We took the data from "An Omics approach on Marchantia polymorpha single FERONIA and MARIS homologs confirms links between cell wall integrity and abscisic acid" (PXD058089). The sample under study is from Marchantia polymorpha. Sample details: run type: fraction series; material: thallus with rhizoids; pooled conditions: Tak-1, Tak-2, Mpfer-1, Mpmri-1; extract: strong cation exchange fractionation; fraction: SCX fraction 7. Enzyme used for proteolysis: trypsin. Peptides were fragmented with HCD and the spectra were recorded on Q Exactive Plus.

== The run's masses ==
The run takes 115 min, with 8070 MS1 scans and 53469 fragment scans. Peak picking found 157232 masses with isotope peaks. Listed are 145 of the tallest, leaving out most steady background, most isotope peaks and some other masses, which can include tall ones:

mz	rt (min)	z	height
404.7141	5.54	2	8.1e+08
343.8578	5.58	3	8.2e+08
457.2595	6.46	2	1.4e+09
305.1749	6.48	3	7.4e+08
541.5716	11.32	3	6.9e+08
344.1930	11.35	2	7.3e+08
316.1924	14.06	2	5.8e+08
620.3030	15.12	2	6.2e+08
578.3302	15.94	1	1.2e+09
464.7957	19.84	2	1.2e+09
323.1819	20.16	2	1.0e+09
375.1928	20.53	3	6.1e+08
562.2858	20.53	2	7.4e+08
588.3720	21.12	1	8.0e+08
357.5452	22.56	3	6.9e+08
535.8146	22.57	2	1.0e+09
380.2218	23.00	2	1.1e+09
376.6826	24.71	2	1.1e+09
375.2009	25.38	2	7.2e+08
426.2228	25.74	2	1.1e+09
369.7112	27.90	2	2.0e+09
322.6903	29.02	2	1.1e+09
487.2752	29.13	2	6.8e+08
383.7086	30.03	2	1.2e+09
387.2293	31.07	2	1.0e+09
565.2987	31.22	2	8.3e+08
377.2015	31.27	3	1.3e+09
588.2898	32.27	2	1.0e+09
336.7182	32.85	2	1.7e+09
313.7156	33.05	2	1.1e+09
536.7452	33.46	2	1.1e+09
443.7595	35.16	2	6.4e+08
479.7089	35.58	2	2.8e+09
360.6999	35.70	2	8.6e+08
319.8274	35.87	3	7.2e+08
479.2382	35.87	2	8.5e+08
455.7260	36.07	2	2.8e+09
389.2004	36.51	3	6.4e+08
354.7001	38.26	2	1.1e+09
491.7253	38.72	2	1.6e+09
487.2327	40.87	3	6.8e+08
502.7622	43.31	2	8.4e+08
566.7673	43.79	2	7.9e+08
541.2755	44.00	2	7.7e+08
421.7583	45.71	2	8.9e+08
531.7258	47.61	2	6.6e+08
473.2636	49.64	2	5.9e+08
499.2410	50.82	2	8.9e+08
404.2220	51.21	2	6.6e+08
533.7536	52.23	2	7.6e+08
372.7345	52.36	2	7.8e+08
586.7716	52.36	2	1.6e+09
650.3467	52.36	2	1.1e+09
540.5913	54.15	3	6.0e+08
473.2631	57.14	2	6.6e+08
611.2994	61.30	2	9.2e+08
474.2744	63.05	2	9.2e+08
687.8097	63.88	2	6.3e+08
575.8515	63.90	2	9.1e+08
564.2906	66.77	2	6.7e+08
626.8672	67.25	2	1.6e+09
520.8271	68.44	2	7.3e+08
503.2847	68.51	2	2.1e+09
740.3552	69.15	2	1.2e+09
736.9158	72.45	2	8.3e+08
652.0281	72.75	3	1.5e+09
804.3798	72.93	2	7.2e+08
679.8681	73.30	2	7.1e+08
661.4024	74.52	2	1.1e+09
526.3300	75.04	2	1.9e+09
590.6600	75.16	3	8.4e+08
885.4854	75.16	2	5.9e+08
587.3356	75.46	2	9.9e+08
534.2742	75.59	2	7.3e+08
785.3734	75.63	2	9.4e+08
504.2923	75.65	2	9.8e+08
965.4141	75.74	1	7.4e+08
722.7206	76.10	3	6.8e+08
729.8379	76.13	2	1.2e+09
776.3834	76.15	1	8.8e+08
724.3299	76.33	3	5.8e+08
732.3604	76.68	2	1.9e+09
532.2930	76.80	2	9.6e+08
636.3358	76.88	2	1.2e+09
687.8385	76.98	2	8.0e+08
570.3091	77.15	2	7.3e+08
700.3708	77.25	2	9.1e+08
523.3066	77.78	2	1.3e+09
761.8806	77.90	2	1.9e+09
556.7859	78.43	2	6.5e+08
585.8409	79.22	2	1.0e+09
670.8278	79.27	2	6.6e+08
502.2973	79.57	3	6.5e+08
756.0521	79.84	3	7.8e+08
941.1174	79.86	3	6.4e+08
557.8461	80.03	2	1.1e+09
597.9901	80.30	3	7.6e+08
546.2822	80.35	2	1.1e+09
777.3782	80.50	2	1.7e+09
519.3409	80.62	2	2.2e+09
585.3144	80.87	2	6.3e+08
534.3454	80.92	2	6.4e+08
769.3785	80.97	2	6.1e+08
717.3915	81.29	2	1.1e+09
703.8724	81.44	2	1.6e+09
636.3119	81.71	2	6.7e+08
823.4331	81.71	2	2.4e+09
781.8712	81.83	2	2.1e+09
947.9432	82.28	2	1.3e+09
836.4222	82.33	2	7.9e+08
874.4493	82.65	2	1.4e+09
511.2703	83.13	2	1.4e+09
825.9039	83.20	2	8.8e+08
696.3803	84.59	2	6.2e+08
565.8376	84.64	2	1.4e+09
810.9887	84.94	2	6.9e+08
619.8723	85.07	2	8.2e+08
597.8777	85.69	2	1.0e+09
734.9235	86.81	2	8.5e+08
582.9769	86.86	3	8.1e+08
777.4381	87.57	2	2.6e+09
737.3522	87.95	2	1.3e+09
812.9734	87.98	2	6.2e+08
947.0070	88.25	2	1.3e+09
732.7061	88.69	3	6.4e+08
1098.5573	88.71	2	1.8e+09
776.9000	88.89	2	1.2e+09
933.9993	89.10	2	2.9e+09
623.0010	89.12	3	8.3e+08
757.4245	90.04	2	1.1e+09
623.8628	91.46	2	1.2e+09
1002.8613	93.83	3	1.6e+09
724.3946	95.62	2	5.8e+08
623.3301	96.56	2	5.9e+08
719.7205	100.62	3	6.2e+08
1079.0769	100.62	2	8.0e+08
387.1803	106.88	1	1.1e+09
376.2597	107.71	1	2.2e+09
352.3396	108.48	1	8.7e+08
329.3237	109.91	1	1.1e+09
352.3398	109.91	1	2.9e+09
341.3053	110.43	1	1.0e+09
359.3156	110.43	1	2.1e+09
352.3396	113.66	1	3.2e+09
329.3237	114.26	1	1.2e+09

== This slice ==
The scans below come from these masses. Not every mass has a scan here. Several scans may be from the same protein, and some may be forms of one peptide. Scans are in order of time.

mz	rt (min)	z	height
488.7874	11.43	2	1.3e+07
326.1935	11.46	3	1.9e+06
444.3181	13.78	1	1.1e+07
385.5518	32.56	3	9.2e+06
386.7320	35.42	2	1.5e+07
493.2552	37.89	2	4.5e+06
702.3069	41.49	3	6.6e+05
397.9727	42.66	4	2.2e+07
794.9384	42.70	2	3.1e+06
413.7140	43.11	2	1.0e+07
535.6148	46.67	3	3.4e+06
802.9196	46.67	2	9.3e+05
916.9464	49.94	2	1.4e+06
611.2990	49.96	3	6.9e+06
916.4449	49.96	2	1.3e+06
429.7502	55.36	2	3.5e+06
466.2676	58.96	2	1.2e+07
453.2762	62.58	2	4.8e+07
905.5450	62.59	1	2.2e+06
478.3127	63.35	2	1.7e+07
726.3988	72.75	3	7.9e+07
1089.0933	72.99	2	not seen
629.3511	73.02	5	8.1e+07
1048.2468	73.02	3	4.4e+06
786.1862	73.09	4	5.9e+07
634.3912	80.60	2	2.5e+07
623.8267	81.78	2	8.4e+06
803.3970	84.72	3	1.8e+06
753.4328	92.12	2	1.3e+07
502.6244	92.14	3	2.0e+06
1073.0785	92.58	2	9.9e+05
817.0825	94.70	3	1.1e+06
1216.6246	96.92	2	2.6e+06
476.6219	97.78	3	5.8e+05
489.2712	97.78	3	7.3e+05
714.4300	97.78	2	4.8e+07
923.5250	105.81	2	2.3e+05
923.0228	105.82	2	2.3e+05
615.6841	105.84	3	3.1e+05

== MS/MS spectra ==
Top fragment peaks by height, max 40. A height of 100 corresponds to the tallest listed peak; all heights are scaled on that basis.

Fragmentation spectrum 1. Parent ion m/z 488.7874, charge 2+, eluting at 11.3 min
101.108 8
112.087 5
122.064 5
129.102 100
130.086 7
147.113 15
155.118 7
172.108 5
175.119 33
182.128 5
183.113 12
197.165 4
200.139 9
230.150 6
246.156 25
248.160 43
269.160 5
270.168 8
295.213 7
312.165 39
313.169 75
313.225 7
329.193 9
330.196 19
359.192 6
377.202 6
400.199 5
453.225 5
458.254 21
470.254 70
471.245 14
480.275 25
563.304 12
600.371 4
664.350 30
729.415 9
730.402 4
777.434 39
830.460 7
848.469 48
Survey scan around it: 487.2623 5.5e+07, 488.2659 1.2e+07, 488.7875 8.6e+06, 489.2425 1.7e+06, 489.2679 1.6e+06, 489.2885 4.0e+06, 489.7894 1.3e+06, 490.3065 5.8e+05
Rank 1: KAITSVETK
Conf.: 0.99
What each peak is:
- 129.102: y1-H2O+
- 848.469: y8+
- 248.160: y2+
- 777.434: y7+
- 664.350: y6+
- 480.275: precursor-NH3++
- 147.113: y1+
- 563.304: y5+
- 183.113: b2-NH3+
- 729.415: b7+
- 200.139: b2+
- 101.108: a1+
- 830.460: b8+
- 130.086: y1-NH3+
- 313.225: b3+
- 295.213: b3-H2O+
- 230.150: y2-H2O+
- 377.202: y3+
- 359.192: y3-H2O+
- 182.128: b2-H2O+
- 600.371: b6+

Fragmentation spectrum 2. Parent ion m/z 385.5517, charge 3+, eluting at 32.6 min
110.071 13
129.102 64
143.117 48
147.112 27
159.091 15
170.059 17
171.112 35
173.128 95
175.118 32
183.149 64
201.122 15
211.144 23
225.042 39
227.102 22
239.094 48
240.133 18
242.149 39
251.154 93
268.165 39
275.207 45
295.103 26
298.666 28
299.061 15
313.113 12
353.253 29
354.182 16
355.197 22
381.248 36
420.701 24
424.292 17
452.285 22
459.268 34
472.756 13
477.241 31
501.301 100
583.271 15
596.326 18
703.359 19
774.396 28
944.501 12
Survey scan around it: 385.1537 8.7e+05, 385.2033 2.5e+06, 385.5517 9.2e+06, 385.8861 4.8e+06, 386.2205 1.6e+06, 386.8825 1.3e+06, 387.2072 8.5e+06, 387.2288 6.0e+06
Rank 1: LPGGSIEVTPGK
Conf.: 0.80
Not ruled out: something unlisted - 0.20
What each peak is:
- 501.301: y5+
- 251.154: y5++
- 183.149: a2+
- 129.102: y1-H2O+
- 268.165: b3+
- 242.149: y5-H2O++
- 147.112: y1+
- 211.144: b2+
- 355.197: internal VTPG
- 472.756: y10++
- 944.501: y10+

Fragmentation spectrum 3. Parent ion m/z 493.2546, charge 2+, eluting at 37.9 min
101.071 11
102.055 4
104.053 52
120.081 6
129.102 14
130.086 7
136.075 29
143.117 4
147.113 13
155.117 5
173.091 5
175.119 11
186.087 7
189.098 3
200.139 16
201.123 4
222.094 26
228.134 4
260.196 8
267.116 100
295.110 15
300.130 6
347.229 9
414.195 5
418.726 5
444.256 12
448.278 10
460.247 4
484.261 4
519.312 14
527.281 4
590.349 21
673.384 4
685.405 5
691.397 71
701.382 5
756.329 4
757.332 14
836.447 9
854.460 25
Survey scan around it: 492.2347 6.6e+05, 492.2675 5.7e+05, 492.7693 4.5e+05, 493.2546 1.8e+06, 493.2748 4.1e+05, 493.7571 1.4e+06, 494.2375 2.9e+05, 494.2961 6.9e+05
Rank 1: MYTAATSLK
Conf.: 0.99
What each peak is:
- 267.116: a2+
- 691.397: y7+
- 104.053: imm M
- 136.075: imm Y
- 854.460: y8+
- 590.349: y6+
- 295.110: b2+
- 129.102: y1-H2O+
- 519.312: y5+
- 147.113: y1+
- 448.278: y4+
- 836.447: y8-H2O+
- 347.229: y3+
- 260.196: y2+
- 130.086: y1-NH3+
- 418.726: y8-H2O++
- 173.091: internal TA
- 673.384: y7-H2O+
- 201.123: internal SL

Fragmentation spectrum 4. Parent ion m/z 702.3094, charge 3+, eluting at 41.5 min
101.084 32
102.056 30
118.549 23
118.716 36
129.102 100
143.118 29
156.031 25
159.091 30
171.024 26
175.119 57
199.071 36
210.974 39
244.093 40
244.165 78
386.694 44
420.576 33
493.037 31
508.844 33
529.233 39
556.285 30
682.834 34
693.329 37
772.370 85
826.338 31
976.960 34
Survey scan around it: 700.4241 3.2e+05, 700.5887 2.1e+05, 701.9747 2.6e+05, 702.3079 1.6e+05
Rank 1: no reliable match

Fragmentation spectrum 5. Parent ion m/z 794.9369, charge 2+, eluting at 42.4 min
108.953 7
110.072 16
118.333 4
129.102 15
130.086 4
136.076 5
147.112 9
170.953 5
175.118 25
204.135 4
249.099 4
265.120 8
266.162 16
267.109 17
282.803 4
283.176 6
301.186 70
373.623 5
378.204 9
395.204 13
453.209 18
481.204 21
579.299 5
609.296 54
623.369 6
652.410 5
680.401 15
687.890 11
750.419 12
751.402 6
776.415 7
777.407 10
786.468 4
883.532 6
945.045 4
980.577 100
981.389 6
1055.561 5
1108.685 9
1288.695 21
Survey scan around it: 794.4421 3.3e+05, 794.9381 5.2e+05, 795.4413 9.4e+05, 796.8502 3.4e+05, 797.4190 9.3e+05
Rank 1: VDEHKPPGITTLPGK
Conf.: 0.99
What each peak is:
- 980.577: y10+
- 301.186: y3+
- 609.296: b5+
- 481.204: b4+
- 1288.695: b12+
- 453.209: a4+
- 267.109: internal EH
- 266.162: internal HK
- 110.072: imm H
- 129.102: y1-H2O+
- 395.204: internal EHK
- 687.890: y13++
- 147.112: y1+
- 1108.685: y11+
- 623.369: y12++
- 283.176: y3-H2O+
- 883.532: y9+
- 579.299: b11-H2O++
- 786.468: y8+
- 249.099: internal EH-H2O
- 204.135: y2+
- 130.086: y1-NH3+

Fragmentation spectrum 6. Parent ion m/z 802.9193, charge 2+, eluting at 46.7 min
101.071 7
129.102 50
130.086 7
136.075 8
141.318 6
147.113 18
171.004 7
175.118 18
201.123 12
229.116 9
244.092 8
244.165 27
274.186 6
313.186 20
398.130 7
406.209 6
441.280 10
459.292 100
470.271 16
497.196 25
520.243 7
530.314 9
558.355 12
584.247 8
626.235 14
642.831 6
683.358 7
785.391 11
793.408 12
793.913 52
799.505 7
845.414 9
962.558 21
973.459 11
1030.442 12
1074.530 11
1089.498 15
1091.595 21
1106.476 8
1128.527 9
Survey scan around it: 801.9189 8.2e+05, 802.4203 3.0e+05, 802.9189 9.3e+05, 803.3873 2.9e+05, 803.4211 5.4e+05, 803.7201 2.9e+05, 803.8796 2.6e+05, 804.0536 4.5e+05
Rank 1: QDGNVEYQLVPSKK
Conf.: 0.99
What each peak is:
- 459.292: y4+
- 793.913: precursor-H2O++
- 129.102: y1-H2O+
- 497.196: b5-NH3+
- 1091.595: y9+
- 962.558: y8+
- 313.186: internal PSK
- 147.113: y1+
- 626.235: b6-NH3+
- 201.123: internal VE-CO
- 1030.442: b9-NH3+
- 558.355: y5+
- 441.280: y4-H2O+
- 1128.527: b10-H2O+
- 229.116: internal VE
- 136.075: imm Y
- 244.092: b2+
- 101.071: a1+
- 398.130: b4-NH3+
- 130.086: y1-NH3+
- 799.505: y7+

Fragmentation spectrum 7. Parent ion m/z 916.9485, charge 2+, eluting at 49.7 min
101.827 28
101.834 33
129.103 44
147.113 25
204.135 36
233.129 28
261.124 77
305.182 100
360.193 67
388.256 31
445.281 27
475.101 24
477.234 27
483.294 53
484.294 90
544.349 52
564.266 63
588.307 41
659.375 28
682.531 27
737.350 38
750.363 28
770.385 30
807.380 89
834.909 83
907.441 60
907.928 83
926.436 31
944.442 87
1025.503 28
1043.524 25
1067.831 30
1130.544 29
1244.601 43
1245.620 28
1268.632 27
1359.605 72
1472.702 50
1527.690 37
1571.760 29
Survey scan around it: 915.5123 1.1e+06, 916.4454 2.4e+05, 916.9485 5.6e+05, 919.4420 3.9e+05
Rank 1: YPVIDNSVHGSVSGDTGK with an M+1 precursor
Conf.: 0.99
What each peak is:
- 305.182: y3+
- 807.380: y9+
- 944.442: y10+
- 834.909: y17++
- 907.928: precursor-NH3++
- 261.124: b2+
- 1359.605: y14+
- 360.193: b3+
- 564.266: y6+
- 907.441: precursor-H2O++
- 1472.702: y15+
- 129.103: y1-H2O+
- 1244.601: y13+
- 588.307: b5+
- 1527.690: b15+
- 204.135: y2+
- 926.436: y10-H2O+
- 1130.544: y12+
- 1571.760: y16+
- 750.363: y8+
- 233.129: a2+
- 1025.503: b9+
- 1268.632: b12+
- 477.234: y5+
- 1043.524: y11+
- 147.113: y1+

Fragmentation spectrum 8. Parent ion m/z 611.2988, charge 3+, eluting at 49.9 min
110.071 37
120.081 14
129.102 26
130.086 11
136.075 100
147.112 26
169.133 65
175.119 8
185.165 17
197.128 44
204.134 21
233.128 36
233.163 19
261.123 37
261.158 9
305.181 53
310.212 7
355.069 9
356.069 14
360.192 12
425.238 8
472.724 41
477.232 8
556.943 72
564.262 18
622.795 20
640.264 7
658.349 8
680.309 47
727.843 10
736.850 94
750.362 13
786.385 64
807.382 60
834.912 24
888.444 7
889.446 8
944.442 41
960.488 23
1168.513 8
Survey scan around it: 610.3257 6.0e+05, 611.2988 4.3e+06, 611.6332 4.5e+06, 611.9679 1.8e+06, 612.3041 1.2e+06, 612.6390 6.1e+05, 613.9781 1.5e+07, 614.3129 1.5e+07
Rank 1: YPVIDNSVHGSVSGDTGK
Conf.: 0.99
What each peak is:
- 136.075: imm Y
- 736.850: y15++
- 556.943: y17+++
- 169.133: internal PV-CO
- 786.385: y16++
- 807.382: y9+
- 305.181: y3+
- 680.309: y14++
- 197.128: internal PV
- 944.442: y10+
- 472.724: y10++
- 110.071: imm H
- 261.123: b2+
- 233.128: a2+
- 129.102: y1-H2O+
- 147.112: y1+
- 834.912: y17++
- 204.134: y2+
- 622.795: y13++
- 564.262: y6+
- 750.362: y8+
- 360.192: b3+
- 130.086: y1-NH3+
- 727.843: y15-H2O++
- 425.238: internal PVID
- 889.446: b8+ M+1
- 477.232: y5+
- 310.212: internal PVI
- 888.444: b8+

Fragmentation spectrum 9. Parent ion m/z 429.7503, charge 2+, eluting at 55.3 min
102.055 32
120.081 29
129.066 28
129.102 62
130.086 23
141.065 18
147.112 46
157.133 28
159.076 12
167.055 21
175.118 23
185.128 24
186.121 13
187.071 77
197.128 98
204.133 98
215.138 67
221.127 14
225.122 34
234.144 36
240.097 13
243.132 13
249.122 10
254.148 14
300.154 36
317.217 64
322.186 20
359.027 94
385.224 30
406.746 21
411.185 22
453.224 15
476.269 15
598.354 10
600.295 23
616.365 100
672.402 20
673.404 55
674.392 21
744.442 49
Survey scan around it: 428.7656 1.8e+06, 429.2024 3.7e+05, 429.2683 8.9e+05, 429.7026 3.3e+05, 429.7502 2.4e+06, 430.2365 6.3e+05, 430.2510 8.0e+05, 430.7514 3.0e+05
Rank 1: ELGEILGK
Conf.: 0.99
What each peak is:
- 616.365: y6+
- 204.133: y2+
- 215.138: a2+
- 317.217: y3+
- 129.102: y1-H2O+
- 147.112: y1+
- 300.154: b3+
- 225.122: b2-H2O+
- 102.055: a1+
- 130.086: y1-NH3+
- 411.185: b4-H2O+
- 243.132: b2+
- 598.354: y6-H2O+

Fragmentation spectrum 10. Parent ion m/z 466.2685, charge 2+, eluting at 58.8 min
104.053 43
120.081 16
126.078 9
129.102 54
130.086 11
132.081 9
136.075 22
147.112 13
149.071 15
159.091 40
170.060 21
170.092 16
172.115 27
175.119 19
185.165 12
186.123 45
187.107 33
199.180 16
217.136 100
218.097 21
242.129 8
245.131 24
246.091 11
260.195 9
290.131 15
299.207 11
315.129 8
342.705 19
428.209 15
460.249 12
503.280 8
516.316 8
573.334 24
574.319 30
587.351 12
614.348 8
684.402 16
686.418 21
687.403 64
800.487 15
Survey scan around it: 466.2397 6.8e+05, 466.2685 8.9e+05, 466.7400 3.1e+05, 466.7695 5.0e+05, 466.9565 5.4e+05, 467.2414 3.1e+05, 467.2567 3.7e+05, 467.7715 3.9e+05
Rank 1: MLLANEIK
Conf.: 0.99
What each peak is:
- 217.136: a2+
- 687.403: y6+
- 129.102: y1-H2O+
- 104.053: imm M
- 574.319: y5+
- 245.131: b2+
- 800.487: y7+
- 147.112: y1+
- 130.086: y1-NH3+
- 260.195: y2+
- 315.129: internal ANE
- 503.280: y4+

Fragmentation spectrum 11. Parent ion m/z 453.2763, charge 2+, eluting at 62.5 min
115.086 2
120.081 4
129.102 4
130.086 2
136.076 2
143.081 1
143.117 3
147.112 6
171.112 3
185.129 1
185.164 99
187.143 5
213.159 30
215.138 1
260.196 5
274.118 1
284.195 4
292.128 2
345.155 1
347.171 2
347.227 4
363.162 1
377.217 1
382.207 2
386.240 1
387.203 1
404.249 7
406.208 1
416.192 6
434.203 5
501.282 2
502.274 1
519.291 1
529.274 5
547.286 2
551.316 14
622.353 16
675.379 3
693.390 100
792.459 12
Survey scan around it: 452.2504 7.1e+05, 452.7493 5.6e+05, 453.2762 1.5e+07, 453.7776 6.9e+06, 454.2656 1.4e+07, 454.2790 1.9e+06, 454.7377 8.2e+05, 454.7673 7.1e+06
Rank 1: LVAAFGSIK
Conf.: 0.99
What each peak is:
- 693.390: y7+
- 185.164: a2+
- 213.159: b2+
- 622.353: y6+
- 551.316: y5+
- 792.459: y8+
- 404.249: y4+
- 147.112: y1+
- 260.196: y2+
- 120.081: imm F
- 284.195: b3+
- 129.102: y1-H2O+
- 347.227: y3+
- 171.112: internal VA
- 143.117: internal VA-CO
- 675.379: y7-H2O+
- 347.171: internal AAFG
- 115.086: internal AA-CO
- 292.128: internal FGS
- 130.086: y1-NH3+
- 274.118: internal FGS-H2O
- 386.240: y4-H2O+
- 143.081: internal AA
- 363.162: internal AFGS

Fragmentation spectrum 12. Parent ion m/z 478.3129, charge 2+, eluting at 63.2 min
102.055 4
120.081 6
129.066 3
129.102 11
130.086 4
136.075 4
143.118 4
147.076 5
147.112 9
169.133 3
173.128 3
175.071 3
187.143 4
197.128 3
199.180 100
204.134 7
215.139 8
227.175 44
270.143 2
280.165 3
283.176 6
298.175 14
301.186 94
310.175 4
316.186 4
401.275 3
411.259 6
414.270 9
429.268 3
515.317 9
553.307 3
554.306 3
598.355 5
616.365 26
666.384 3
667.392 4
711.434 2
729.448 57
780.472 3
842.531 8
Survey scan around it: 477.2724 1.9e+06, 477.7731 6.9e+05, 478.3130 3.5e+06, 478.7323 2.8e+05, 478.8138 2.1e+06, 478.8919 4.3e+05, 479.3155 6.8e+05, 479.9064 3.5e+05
Rank 1: IIITTLPGK
Conf.: 0.99
What each peak is:
- 199.180: a2+
- 301.186: y3+
- 729.448: y7+
- 227.175: b2+
- 616.365: y6+
- 298.175: internal ITT-H2O
- 129.102: y1-H2O+
- 147.112: y1+
- 414.270: y4+
- 515.317: y5+
- 215.139: internal IT
- 842.531: y8+
- 204.134: y2+
- 283.176: y3-H2O+
- 598.355: y6-H2O+
- 130.086: y1-NH3+
- 316.186: internal ITT
- 187.143: internal IT-CO
- 197.128: internal IT-H2O
- 429.268: internal IITT
- 711.434: y7-H2O+

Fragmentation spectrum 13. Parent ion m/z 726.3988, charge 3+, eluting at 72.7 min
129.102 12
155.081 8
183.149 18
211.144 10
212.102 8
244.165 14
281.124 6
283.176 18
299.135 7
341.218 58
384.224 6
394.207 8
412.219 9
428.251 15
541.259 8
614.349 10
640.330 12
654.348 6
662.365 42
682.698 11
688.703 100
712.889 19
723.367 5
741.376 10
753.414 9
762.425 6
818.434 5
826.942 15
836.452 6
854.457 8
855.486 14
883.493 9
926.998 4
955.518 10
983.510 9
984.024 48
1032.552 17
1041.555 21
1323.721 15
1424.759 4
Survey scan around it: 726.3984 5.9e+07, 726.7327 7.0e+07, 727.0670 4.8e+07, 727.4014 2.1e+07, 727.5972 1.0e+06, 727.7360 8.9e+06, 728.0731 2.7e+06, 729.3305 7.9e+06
Rank 1: LPGGSIEVTPGKGEGAISVSPPK
Conf.: 0.99
What each peak is:
- 688.703: y22+++
- 341.218: y3+
- 984.024: y21++
- 662.365: y14++
- 1041.555: y11+
- 712.889: y15++
- 183.149: a2+
- 283.176: internal PGK
- 1032.552: y22++
- 1323.721: y14+
- 428.251: y4+
- 826.942: y17++
- 244.165: y2+
- 855.486: y9+
- 129.102: y1-H2O+
- 614.349: y6+
- 955.518: y20++
- 211.144: b2+
- 883.493: y18++
- 753.414: b8+
- 412.219: b5+
- 155.081: internal PG
- 541.259: internal PGGSIE
- 212.102: internal PGG
- 854.457: b9+
- 394.207: b5-H2O+
- 299.135: internal PGGS
- 836.452: b9-H2O+
- 762.425: y16++
- 384.224: a5+
- 654.348: b7+
- 818.434: y17-NH3++
- 1424.759: y15+
- 926.998: y19++

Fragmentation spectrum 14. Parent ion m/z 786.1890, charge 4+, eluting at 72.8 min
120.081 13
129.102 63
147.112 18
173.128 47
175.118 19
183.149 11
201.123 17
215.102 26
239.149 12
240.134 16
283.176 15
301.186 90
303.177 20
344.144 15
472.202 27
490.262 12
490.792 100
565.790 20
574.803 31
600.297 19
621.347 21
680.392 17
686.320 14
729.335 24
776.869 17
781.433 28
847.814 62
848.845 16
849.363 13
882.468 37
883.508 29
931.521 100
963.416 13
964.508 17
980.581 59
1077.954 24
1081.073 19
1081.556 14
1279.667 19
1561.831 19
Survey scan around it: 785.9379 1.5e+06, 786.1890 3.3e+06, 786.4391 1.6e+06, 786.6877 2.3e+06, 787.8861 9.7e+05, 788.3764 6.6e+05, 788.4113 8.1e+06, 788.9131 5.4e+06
Rank 1: VDEQKPPGITTLPGKVDEQKPPGITTLPGK with an M+1 precursor
Conf.: 0.90
What each peak is:
- 490.792: y10++
- 931.521: y18++
- 301.186: y3+
- 129.102: y1-H2O+
- 847.814: y25+++
- 980.581: y10+
- 574.803: b11-H2O++
- 781.433: b15++
- 472.202: b4+
- 215.102: b2+
- 621.347: y18+++
- 1081.073: b20++
- 600.297: b5+
- 147.112: y1+
- 964.508: b9+
- 283.176: y3-H2O+
- 344.144: b3+

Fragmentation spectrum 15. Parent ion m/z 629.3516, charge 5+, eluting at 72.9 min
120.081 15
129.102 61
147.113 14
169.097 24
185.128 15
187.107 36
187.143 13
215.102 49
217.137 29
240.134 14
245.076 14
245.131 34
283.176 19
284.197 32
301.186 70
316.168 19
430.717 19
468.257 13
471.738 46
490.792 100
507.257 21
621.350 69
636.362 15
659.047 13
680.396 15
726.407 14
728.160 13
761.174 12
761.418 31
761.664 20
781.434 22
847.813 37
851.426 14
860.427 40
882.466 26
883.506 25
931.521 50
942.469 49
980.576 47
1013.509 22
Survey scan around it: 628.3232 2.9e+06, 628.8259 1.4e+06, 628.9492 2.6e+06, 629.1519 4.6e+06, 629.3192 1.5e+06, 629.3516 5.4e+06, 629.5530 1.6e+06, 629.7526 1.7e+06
Rank 1: VDEQKPPGITTLPGKVDEQKPPGITTLPGK with an M+2 precursor
Conf.: 0.90
What each peak is:
- 490.792: y10++
- 301.186: y3+
- 621.350: y18+++
- 129.102: y1-H2O+
- 931.521: y18++
- 215.102: b2+
- 980.576: y10+
- 847.813: y25+++
- 187.107: a2+
- 781.434: b15++
- 283.176: y3-H2O+
- 245.076: internal DE
- 726.407: y21+++
- 851.426: b8+
- 147.113: y1+
- 659.047: y19+++

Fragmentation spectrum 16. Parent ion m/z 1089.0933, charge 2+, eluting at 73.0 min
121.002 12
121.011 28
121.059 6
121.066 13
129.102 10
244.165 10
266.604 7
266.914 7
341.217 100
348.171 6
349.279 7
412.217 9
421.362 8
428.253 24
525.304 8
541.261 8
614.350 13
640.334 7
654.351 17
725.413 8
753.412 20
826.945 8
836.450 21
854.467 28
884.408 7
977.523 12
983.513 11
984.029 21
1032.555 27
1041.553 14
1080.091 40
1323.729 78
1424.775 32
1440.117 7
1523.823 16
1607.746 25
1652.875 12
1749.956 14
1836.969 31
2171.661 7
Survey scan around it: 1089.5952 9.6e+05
The same neutral mass as scan 13, at another charge and at about the same time. The peaks in common include scan 13's y4+, y6+, y11+, y14+, y15+, y17++, y21++ and y22++.
Rank 1: LPGGSIEVTPGKGEGAISVSPPK
Conf.: 0.99
What each peak is:
- 341.217: y3+
- 1323.729: y14+
- 1080.091: precursor-H2O++
- 1424.775: y15+
- 1836.969: b20+
- 854.467: b9+
- 1032.555: y22++
- 428.253: y4+
- 836.450: b9-H2O+
- 984.029: y21++
- 753.412: b8+
- 654.351: b7+
- 1523.823: y16+
- 1041.553: y11+
- 1749.956: b19+
- 614.350: y6+
- 1652.875: y17+
- 244.165: y2+
- 129.102: y1-H2O+
- 412.217: b5+
- 525.304: b6+
- 826.945: y17++
- 541.261: internal PGGSIE

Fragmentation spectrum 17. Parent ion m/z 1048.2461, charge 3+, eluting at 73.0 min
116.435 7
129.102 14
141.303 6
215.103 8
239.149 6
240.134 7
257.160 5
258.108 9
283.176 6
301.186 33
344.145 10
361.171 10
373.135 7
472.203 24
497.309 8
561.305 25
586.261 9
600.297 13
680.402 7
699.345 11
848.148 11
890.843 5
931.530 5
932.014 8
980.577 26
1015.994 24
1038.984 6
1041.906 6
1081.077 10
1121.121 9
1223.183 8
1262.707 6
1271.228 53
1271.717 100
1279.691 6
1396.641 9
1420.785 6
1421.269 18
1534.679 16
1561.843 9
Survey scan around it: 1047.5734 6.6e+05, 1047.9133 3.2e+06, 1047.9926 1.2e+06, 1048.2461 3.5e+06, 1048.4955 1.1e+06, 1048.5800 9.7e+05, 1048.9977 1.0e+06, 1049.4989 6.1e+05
Rank 1: VDEQKPPGITTLPGKVDEQKPPGITTLPGK with an M+2 precursor
Conf.: 0.80
Not ruled out: VDEQKPPGITTLPGKVDEQ(deam)KPPGITTLPGK with an M+1 precursor - 0.05
Either deamidation, or the instrument picked a heavier isotope.
What each peak is, taking the likeliest candidate:
- 1271.228: y25++
- 301.186: y3+
- 980.577: y10+
- 472.203: b4+
- 129.102: y1-H2O+
- 600.297: b5+
- 1081.077: b20++
- 344.145: b3+
- 1561.843: b15+
- 497.309: y5-H2O+
- 215.103: b2+
- 373.135: internal DEQ
- 283.176: y3-H2O+
- 1262.707: y25-NH3++
- 1279.691: b12+
- 1041.906: precursor-NH3+++
- 1420.785: b27++
- 931.530: y18++

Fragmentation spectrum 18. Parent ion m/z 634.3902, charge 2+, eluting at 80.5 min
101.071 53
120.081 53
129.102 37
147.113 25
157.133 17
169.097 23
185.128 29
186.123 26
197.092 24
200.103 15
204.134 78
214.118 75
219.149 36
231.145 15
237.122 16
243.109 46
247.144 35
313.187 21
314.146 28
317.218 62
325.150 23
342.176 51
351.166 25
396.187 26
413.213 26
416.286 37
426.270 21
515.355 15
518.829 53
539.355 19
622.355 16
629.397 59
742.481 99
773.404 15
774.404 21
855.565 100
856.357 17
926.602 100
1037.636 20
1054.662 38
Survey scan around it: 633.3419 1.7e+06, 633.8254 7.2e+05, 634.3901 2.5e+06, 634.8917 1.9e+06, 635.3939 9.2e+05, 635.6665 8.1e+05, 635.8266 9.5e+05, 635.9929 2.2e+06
Rank 1: NVQGLILNVLGK
Conf.: 0.65
Not ruled out: NVGQLILNVLGK - 0.10; something unlisted - 0.25
These differ by one swap of neighbours.
What each peak is, taking the likeliest candidate:
- 926.602: y9+
- 204.134: y2+
- 214.118: b2+
- 317.218: y3+
- 101.071: imm Q
- 342.176: b3+
- 1054.662: y10+
- 129.102: y1-H2O+
- 416.286: y4+
- 186.123: a2+
- 147.113: y1+
- 197.092: b2-NH3+
- 325.150: b3-NH3+
- 1037.636: y10-NH3+

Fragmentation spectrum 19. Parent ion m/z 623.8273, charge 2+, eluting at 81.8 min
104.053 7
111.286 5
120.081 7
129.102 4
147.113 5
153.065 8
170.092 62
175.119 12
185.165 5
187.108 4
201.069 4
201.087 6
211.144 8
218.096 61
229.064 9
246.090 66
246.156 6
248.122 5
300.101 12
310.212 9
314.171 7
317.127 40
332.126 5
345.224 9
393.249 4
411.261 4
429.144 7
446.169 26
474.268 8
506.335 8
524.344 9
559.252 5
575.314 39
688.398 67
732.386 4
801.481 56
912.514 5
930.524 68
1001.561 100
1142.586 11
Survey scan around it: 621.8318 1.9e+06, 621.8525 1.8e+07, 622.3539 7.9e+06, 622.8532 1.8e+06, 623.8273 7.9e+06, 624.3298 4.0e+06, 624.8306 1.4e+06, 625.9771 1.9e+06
Rank 1: NMAEIITEVAR
Conf.: 0.99
What each peak is:
- 1001.561: y9+
- 930.524: y8+
- 688.398: y6+
- 246.090: b2+
- 218.096: a2+
- 801.481: y7+
- 317.127: b3+
- 575.314: y5+
- 446.169: b4+
- 175.119: y1+
- 300.101: b3-NH3+
- 229.064: b2-NH3+
- 345.224: y3+
- 474.268: y4+
- 104.053: imm M
- 314.171: internal AEI
- 429.144: b4-NH3+
- 201.087: internal AE
- 246.156: y2+
- 559.252: b5+
- 332.126: internal MAE
- 912.514: y8-H2O+

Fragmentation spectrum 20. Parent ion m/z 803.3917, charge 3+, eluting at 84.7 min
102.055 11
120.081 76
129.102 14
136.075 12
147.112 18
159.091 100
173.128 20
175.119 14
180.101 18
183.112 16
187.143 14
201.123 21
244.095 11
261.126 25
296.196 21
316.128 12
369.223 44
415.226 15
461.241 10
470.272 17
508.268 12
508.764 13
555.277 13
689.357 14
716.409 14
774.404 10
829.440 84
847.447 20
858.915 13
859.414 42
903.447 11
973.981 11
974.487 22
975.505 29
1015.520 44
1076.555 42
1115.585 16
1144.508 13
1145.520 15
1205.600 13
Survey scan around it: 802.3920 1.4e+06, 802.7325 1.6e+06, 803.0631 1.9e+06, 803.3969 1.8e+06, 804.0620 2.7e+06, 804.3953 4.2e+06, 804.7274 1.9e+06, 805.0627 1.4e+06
Rank 1: VTLM(ox)LDPDN(deam)EFVWPDDKVQK with an M+2 precursor
Conf.: 0.80
Not ruled out: something unlisted - 0.20
What each peak is:
- 159.091: imm W
- 829.440: y7+
- 120.081: imm F
- 1015.520: y8+
- 859.414: y14++
- 261.126: internal LM(ox)
- 201.123: b2+
- 296.196: b3-H2O+
- 173.128: a2+
- 147.112: y1+
- 183.112: b2-H2O+
- 415.226: y7++
- 1145.520: b10+
- 689.357: b6+
- 129.102: y1-H2O+
- 555.277: internal PDDKV
- 508.268: y8++
- 102.055: imm E
- 461.241: b4+

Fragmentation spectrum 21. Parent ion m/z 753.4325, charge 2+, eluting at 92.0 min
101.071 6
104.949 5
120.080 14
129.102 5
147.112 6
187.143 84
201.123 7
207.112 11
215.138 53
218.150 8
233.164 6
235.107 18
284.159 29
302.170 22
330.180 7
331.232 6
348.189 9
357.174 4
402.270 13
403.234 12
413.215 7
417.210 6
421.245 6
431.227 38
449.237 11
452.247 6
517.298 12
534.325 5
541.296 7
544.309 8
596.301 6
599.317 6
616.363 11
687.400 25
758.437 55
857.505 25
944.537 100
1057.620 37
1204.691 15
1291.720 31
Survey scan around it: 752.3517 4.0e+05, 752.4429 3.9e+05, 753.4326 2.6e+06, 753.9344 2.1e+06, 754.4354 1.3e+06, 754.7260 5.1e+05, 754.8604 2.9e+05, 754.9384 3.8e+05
Rank 1: TLSFISVAAVDALAK
Conf.: 0.99
What each peak is:
- 944.537: y10+
- 187.143: a2+
- 758.437: y8+
- 215.138: b2+
- 431.227: b4-H2O+
- 1057.620: y11+
- 1291.720: y13+
- 284.159: b3-H2O+
- 687.400: y7+
- 857.505: y9+
- 302.170: b3+
- 235.107: internal SF
- 1204.691: y12+
- 120.080: imm F
- 402.270: y4+
- 517.298: y5+
- 449.237: b4+
- 207.112: internal SF-CO
- 616.363: y6+
- 348.189: internal LSF
- 544.309: b5-H2O+
- 218.150: y2+
- 330.180: internal LSF-H2O
- 201.123: y2-NH3+
- 421.245: a4+
- 331.232: y3+
- 147.112: y1+
- 129.102: y1-H2O+
- 357.174: internal AAVD

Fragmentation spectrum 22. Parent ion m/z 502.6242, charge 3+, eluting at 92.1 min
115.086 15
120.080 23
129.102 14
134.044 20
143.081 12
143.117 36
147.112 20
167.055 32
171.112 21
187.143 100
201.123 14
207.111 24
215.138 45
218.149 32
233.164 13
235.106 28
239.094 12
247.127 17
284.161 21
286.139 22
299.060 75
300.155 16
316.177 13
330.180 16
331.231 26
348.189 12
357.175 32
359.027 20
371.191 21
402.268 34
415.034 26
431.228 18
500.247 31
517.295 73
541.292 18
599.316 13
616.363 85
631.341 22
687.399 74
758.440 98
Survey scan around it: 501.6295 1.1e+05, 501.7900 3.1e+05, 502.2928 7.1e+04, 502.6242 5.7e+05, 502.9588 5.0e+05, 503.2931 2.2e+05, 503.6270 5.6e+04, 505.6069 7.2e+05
The same neutral mass as scan 21, at another charge and at about the same time. Shared peaks include scan 21's y1+, y2+, y3+, y4+, y5+, y6+, y7+ and y8+.
Rank 1: TLSFISVAAVDALAK
Conf.: 0.99
What each peak is:
- 187.143: a2+
- 758.440: y8+
- 616.363: y6+
- 687.399: y7+
- 517.295: y5+
- 215.138: b2+
- 143.117: internal VA-CO
- 402.268: y4+
- 357.175: internal AAVD
- 218.149: y2+
- 235.106: internal SF
- 331.231: y3+
- 207.111: internal SF-CO
- 120.080: imm F
- 631.341: b6-H2O+
- 286.139: internal AVD
- 171.112: internal VA
- 284.161: b3-H2O+
- 371.191: internal DALA
- 147.112: y1+
- 431.228: b4-H2O+
- 330.180: internal LSF-H2O
- 300.155: internal DAL
- 115.086: internal AA-CO
- 129.102: y1-H2O+
- 201.123: y2-NH3+
- 348.189: internal LSF
- 143.081: internal AA

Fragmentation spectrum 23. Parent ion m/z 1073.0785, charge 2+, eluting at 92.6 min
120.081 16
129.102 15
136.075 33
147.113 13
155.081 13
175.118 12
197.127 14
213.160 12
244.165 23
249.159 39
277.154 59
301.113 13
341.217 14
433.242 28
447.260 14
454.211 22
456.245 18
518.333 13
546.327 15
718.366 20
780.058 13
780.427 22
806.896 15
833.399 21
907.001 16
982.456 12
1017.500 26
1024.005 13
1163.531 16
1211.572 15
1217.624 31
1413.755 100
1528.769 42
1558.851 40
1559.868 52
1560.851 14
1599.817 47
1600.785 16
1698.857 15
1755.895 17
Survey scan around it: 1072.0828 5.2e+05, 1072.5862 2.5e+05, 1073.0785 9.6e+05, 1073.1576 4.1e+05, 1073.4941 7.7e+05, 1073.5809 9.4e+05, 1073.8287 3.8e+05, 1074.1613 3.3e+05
Rank 1: IYIGVADPVSLALDQSQLDK
Conf.: 0.99
What each peak is:
- 1413.755: y13+
- 277.154: b2+
- 1599.817: y15+
- 1528.769: y14+
- 249.159: a2+
- 136.075: imm Y
- 1217.624: y11+
- 433.242: internal YIGV
- 833.399: y7+
- 718.366: y6+
- 1755.895: y17+
- 1698.857: y16+
- 129.102: y1-H2O+
- 546.327: b5+
- 447.260: b4+
- 197.127: internal PV
- 341.217: internal IGVA
- 147.113: y1+
- 518.333: a5+

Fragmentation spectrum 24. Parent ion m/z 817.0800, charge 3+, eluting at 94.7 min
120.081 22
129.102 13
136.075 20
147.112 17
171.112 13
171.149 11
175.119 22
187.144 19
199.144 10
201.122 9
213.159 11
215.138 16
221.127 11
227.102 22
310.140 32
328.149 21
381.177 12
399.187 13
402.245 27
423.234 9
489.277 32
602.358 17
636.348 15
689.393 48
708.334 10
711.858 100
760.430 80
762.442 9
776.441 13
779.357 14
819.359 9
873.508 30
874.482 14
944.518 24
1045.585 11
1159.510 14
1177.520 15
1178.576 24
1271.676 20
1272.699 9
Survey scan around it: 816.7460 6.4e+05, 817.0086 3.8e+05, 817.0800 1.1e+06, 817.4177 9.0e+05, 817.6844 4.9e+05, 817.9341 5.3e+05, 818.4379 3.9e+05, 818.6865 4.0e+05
Rank 1: LDDNM(ox)TLGSLTPETAIASLSGAVR with an M+1 precursor
Conf.: 0.90
What each peak is:
- 760.430: y8+
- 689.393: y7+
- 310.140: internal TPE-H2O
- 489.277: y5+
- 873.508: y9+
- 402.245: y4+
- 227.102: internal PE
- 175.119: y1+
- 328.149: internal TPE
- 1271.676: y13+
- 187.144: internal TL-CO
- 602.358: y6+
- 215.138: internal TL
- 636.348: y13++
- 1177.520: b11+
- 1159.510: b11-H2O+
- 171.112: internal LG
- 399.187: internal PETA
- 1045.585: y11+
- 201.122: a2+
- 819.359: b7+

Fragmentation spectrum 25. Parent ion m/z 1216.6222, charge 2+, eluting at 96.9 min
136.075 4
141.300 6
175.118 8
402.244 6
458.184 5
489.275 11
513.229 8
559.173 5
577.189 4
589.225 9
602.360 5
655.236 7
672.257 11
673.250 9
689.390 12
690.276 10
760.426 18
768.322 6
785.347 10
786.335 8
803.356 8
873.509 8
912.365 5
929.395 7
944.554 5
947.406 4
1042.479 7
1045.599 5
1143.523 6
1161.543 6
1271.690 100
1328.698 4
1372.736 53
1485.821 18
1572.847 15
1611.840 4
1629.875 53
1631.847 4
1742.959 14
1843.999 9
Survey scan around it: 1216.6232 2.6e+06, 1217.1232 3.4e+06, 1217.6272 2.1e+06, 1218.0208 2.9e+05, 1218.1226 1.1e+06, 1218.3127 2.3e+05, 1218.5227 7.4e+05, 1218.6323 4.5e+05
Rank 1: LDDNMTLGSLTPETAIASLSGAVR
Conf.: 0.99
What each peak is:
- 1271.690: y13+
- 1629.875: y17+
- 1372.736: y14+
- 760.426: y8+
- 1485.821: y15+
- 1572.847: y16+
- 1742.959: y18+
- 689.390: y7+
- 672.257: b6-H2O+
- 489.275: y5+
- 785.347: b7-H2O+
- 690.276: b6+
- 673.250: b6-NH3+
- 1843.999: y19+
- 589.225: b5+
- 175.118: y1+
- 786.335: b7-NH3+
- 873.509: y9+
- 803.356: b7+
- 1042.479: b10-H2O+
- 929.395: b9-H2O+
- 1161.543: b11+
- 1143.523: b11-H2O+
- 402.244: y4+
- 458.184: b4+
- 1045.599: y11+
- 944.554: y10+
- 602.360: y6+
- 947.406: b9+

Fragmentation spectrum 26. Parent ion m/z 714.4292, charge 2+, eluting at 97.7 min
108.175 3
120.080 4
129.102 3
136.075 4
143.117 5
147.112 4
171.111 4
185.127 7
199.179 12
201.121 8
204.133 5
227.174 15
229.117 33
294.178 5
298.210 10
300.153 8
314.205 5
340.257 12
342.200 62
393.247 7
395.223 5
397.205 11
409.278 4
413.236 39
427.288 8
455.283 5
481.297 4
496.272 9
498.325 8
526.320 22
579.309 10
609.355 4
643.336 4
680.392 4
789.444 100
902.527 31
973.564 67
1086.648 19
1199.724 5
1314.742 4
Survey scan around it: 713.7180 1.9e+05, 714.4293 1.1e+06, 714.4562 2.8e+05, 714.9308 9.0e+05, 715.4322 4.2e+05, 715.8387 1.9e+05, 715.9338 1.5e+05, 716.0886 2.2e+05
Rank 1: IDLIALPLGEVFK
Conf.: 0.99
What each peak is:
- 789.444: y7+
- 973.564: y9+
- 342.200: b3+
- 413.236: internal DLIA
- 229.117: b2+
- 902.527: y8+
- 526.320: b5+
- 1086.648: y10+
- 227.174: internal LI
- 199.179: internal LI-CO
- 397.205: internal PLGE
- 579.309: y5+
- 298.210: internal LIA
- 496.272: internal PLGEV
- 498.325: a5+
- 201.121: a2+
- 427.288: a4+
- 300.153: internal LGE
- 393.247: y3+
- 185.127: internal IA
- 143.117: internal LG-CO
- 314.205: a3+
- 1199.724: y11+
- 294.178: y2+
- 395.223: y7++
- 455.283: b4+
- 643.336: internal PLGEVF
- 171.111: internal LG
- 147.112: y1+
- 120.080: imm F
- 129.102: y1-H2O+

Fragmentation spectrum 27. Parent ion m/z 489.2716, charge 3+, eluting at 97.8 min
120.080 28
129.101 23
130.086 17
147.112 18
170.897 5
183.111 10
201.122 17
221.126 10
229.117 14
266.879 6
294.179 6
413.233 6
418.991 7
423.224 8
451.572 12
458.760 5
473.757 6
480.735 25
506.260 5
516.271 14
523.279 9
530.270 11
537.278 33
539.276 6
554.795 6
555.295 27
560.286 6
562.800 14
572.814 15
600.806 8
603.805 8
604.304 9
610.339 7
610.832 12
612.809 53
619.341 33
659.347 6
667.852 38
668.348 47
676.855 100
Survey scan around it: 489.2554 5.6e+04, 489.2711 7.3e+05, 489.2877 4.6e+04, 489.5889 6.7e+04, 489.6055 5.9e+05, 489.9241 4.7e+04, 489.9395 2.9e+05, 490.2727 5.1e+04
Relative to scan 26, this peptide measures about 37.95 Da heavier. Shared peaks include scan 26's b2+, y1+ and y2+.
Rank 1: IDLIALPLGEVFK + a calcium ion in place of two protons (+37.947 Da) (site open)
Conf.: 0.90
What each peak is:
- 676.855: y12++
- 668.348: y12-NH3++
- 667.852: y12-H2O++
- 619.341: y11++
- 120.080: imm F
- 129.101: y1-H2O+
- 147.112: y1+
- 201.122: a2+
- 130.086: y1-NH3+
- 229.117: b2+
- 562.800: y10++
- 610.832: y11-NH3++
- 451.572: y12+++
- 610.339: y11-H2O++
- 413.233: y11+++
- 294.179: y2+
- 506.260: y9++

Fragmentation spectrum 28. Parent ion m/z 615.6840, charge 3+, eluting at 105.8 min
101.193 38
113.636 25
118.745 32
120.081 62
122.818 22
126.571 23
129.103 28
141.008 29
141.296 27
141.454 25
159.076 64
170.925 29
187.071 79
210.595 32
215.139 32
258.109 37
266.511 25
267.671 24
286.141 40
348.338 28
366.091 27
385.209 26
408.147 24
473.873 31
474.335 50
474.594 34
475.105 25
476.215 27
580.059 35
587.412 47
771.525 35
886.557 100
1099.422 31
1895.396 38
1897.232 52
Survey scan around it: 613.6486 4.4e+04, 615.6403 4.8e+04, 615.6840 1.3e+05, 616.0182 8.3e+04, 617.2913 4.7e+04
Rank 1: DAAFAVDVAVDALITLLK
Conf.: 0.90
What each peak is:
- 886.557: y8+
- 187.071: b2+
- 159.076: a2+
- 120.081: imm F
- 474.335: y4+
- 587.412: y5+
- 286.141: internal AVD
- 258.109: b3+
- 771.525: y7+
- 129.103: y1-H2O+
- 476.215: b5+
- 385.209: internal AVDV

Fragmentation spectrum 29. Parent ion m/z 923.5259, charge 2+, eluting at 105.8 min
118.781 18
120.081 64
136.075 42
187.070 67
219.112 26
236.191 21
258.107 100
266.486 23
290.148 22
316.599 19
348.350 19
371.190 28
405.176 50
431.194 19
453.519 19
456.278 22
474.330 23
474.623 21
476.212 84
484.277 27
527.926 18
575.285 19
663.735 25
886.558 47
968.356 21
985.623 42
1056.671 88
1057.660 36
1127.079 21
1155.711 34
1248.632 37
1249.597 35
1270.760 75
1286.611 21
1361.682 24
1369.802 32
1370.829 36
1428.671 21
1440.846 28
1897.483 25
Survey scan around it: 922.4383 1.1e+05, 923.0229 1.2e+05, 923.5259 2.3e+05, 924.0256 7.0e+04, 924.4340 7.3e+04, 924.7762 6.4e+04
Rank 1: DAAFAVDVAVDALITLLK with an M+1 precursor
Conf.: 0.99
What each peak is:
- 258.107: b3+
- 1056.671: y10+
- 476.212: b5+
- 1270.760: y12+
- 187.070: b2+
- 120.081: imm F
- 405.176: b4+
- 886.558: y8+
- 985.623: y9+
- 1440.846: y14+
- 219.112: internal AF
- 474.330: y4+
- 290.148: internal AAF
- 575.285: b6+

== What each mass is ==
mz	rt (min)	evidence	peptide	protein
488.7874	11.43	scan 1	KAITSVETK	Uncharacterized protein (A0AAF6B2I9)
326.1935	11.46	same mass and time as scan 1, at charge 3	KAITSVETK	Uncharacterized protein (A0AAF6B2I9)
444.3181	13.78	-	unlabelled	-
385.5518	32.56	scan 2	LPGGSIEVTPGK (uncertain)	Uncharacterized protein (A0AAF6B2I9), if the peptide is right
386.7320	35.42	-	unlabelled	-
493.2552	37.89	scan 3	MYTAATSLK	Uncharacterized protein (A0AAF6B2I9)
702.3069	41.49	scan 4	unlabelled	-
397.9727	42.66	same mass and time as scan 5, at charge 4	VDEHKPPGITTLPGK	Uncharacterized protein (A0AAF6B2I9)
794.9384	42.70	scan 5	VDEHKPPGITTLPGK	Uncharacterized protein (A0AAF6B2I9)
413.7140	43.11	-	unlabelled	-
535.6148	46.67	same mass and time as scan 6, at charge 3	QDGNVEYQLVPSKK	Uncharacterized protein (A0AAF6B2I9)
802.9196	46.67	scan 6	QDGNVEYQLVPSKK	Uncharacterized protein (A0AAF6B2I9)
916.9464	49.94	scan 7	YPVIDNSVHGSVSGDTGK with an M+1 precursor	Uncharacterized protein (A0AAF6B2I9)
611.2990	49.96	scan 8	YPVIDNSVHGSVSGDTGK	Uncharacterized protein (A0AAF6B2I9)
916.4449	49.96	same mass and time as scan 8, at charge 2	YPVIDNSVHGSVSGDTGK	Uncharacterized protein (A0AAF6B2I9)
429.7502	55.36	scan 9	ELGEILGK	Uncharacterized protein (A0AAF6B2I9)
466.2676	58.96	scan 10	MLLANEIK	NAD(P)H-quinone oxidoreductase subunit M, chloroplastic (A0A176VSD7)
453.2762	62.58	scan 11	LVAAFGSIK	Uncharacterized protein (A0AAF6B2I9)
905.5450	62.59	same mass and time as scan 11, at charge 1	LVAAFGSIK	Uncharacterized protein (A0AAF6B2I9)
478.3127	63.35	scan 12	IIITTLPGK	Uncharacterized protein (A0AAF6B2I9)
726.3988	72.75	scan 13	LPGGSIEVTPGKGEGAISVSPPK	Uncharacterized protein (A0AAF6B2I9)
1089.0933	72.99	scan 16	LPGGSIEVTPGKGEGAISVSPPK	Uncharacterized protein (A0AAF6B2I9)
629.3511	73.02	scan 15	VDEQKPPGITTLPGKVDEQKPPGITTLPGK with an M+2 precursor	Uncharacterized protein (A0AAF6B2I9)
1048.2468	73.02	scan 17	VDEQKPPGITTLPGKVDEQKPPGITTLPGK with an M+2 precursor (uncertain)	Uncharacterized protein (A0AAF6B2I9)
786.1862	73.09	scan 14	VDEQKPPGITTLPGKVDEQKPPGITTLPGK with an M+1 precursor	Uncharacterized protein (A0AAF6B2I9)
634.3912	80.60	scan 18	NVQGLILNVLGK (uncertain)	-
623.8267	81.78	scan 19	NMAEIITEVAR	Uncharacterized protein (A0AAF6B2I9)
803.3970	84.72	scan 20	VTLM(ox)LDPDN(deam)EFVWPDDKVQK with an M+2 precursor (uncertain)	NAD(P)H-quinone oxidoreductase subunit M, chloroplastic (A0A176VSD7), if the peptide is right
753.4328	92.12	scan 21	TLSFISVAAVDALAK	Uncharacterized protein (A0AAF6B2I9)
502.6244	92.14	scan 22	TLSFISVAAVDALAK	Uncharacterized protein (A0AAF6B2I9)
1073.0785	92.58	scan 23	IYIGVADPVSLALDQSQLDK	NAD(P)H-quinone oxidoreductase subunit M, chloroplastic (A0A176VSD7)
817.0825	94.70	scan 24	LDDNM(ox)TLGSLTPETAIASLSGAVR with an M+1 precursor	Uncharacterized protein (A0AAF6B2I9)
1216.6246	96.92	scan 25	LDDNMTLGSLTPETAIASLSGAVR	Uncharacterized protein (A0AAF6B2I9)
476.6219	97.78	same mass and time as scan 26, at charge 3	IDLIALPLGEVFK	Uncharacterized protein (A0AAF6B2I9)
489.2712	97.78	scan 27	IDLIALPLGEVFK with a calcium ion in place of two protons (+37.947 Da) (unlocalised)	Uncharacterized protein (A0AAF6B2I9)
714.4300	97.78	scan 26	IDLIALPLGEVFK	Uncharacterized protein (A0AAF6B2I9)
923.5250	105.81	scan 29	DAAFAVDVAVDALITLLK with an M+1 precursor	Uncharacterized protein (A0AAF6B2I9)
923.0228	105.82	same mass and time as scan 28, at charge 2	DAAFAVDVAVDALITLLK	Uncharacterized protein (A0AAF6B2I9)
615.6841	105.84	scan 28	DAAFAVDVAVDALITLLK	Uncharacterized protein (A0AAF6B2I9)

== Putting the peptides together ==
- Scans 1, 3, 5, 6, 7, 8, 9, 11, 12, 13, 14, 15, 16, 17, 19, 21, 22, 24, 25, 26, 27, 28 and 29: 15 peptides of Uncharacterized protein (Mp_3g19350, A0AAF6B2I9). These scans cover residues 80-93, 226-233, 237-247, 325-357, 634-646, 703-711, 862-879, 922-939, 1121-1159, 1190-1204, 1997-2019, 2863-2877 and 3006-3014 of its 3118 residues. Scan 2 may belong here too.
- Scans 10 and 23: 2 peptides of NAD(P)H-quinone oxidoreductase subunit M, chloroplastic (AXG93_4776s1130, A0A176VSD7). These scans cover residues 131-150 and 206-213 of its 243 residues. Scan 20 may belong here too.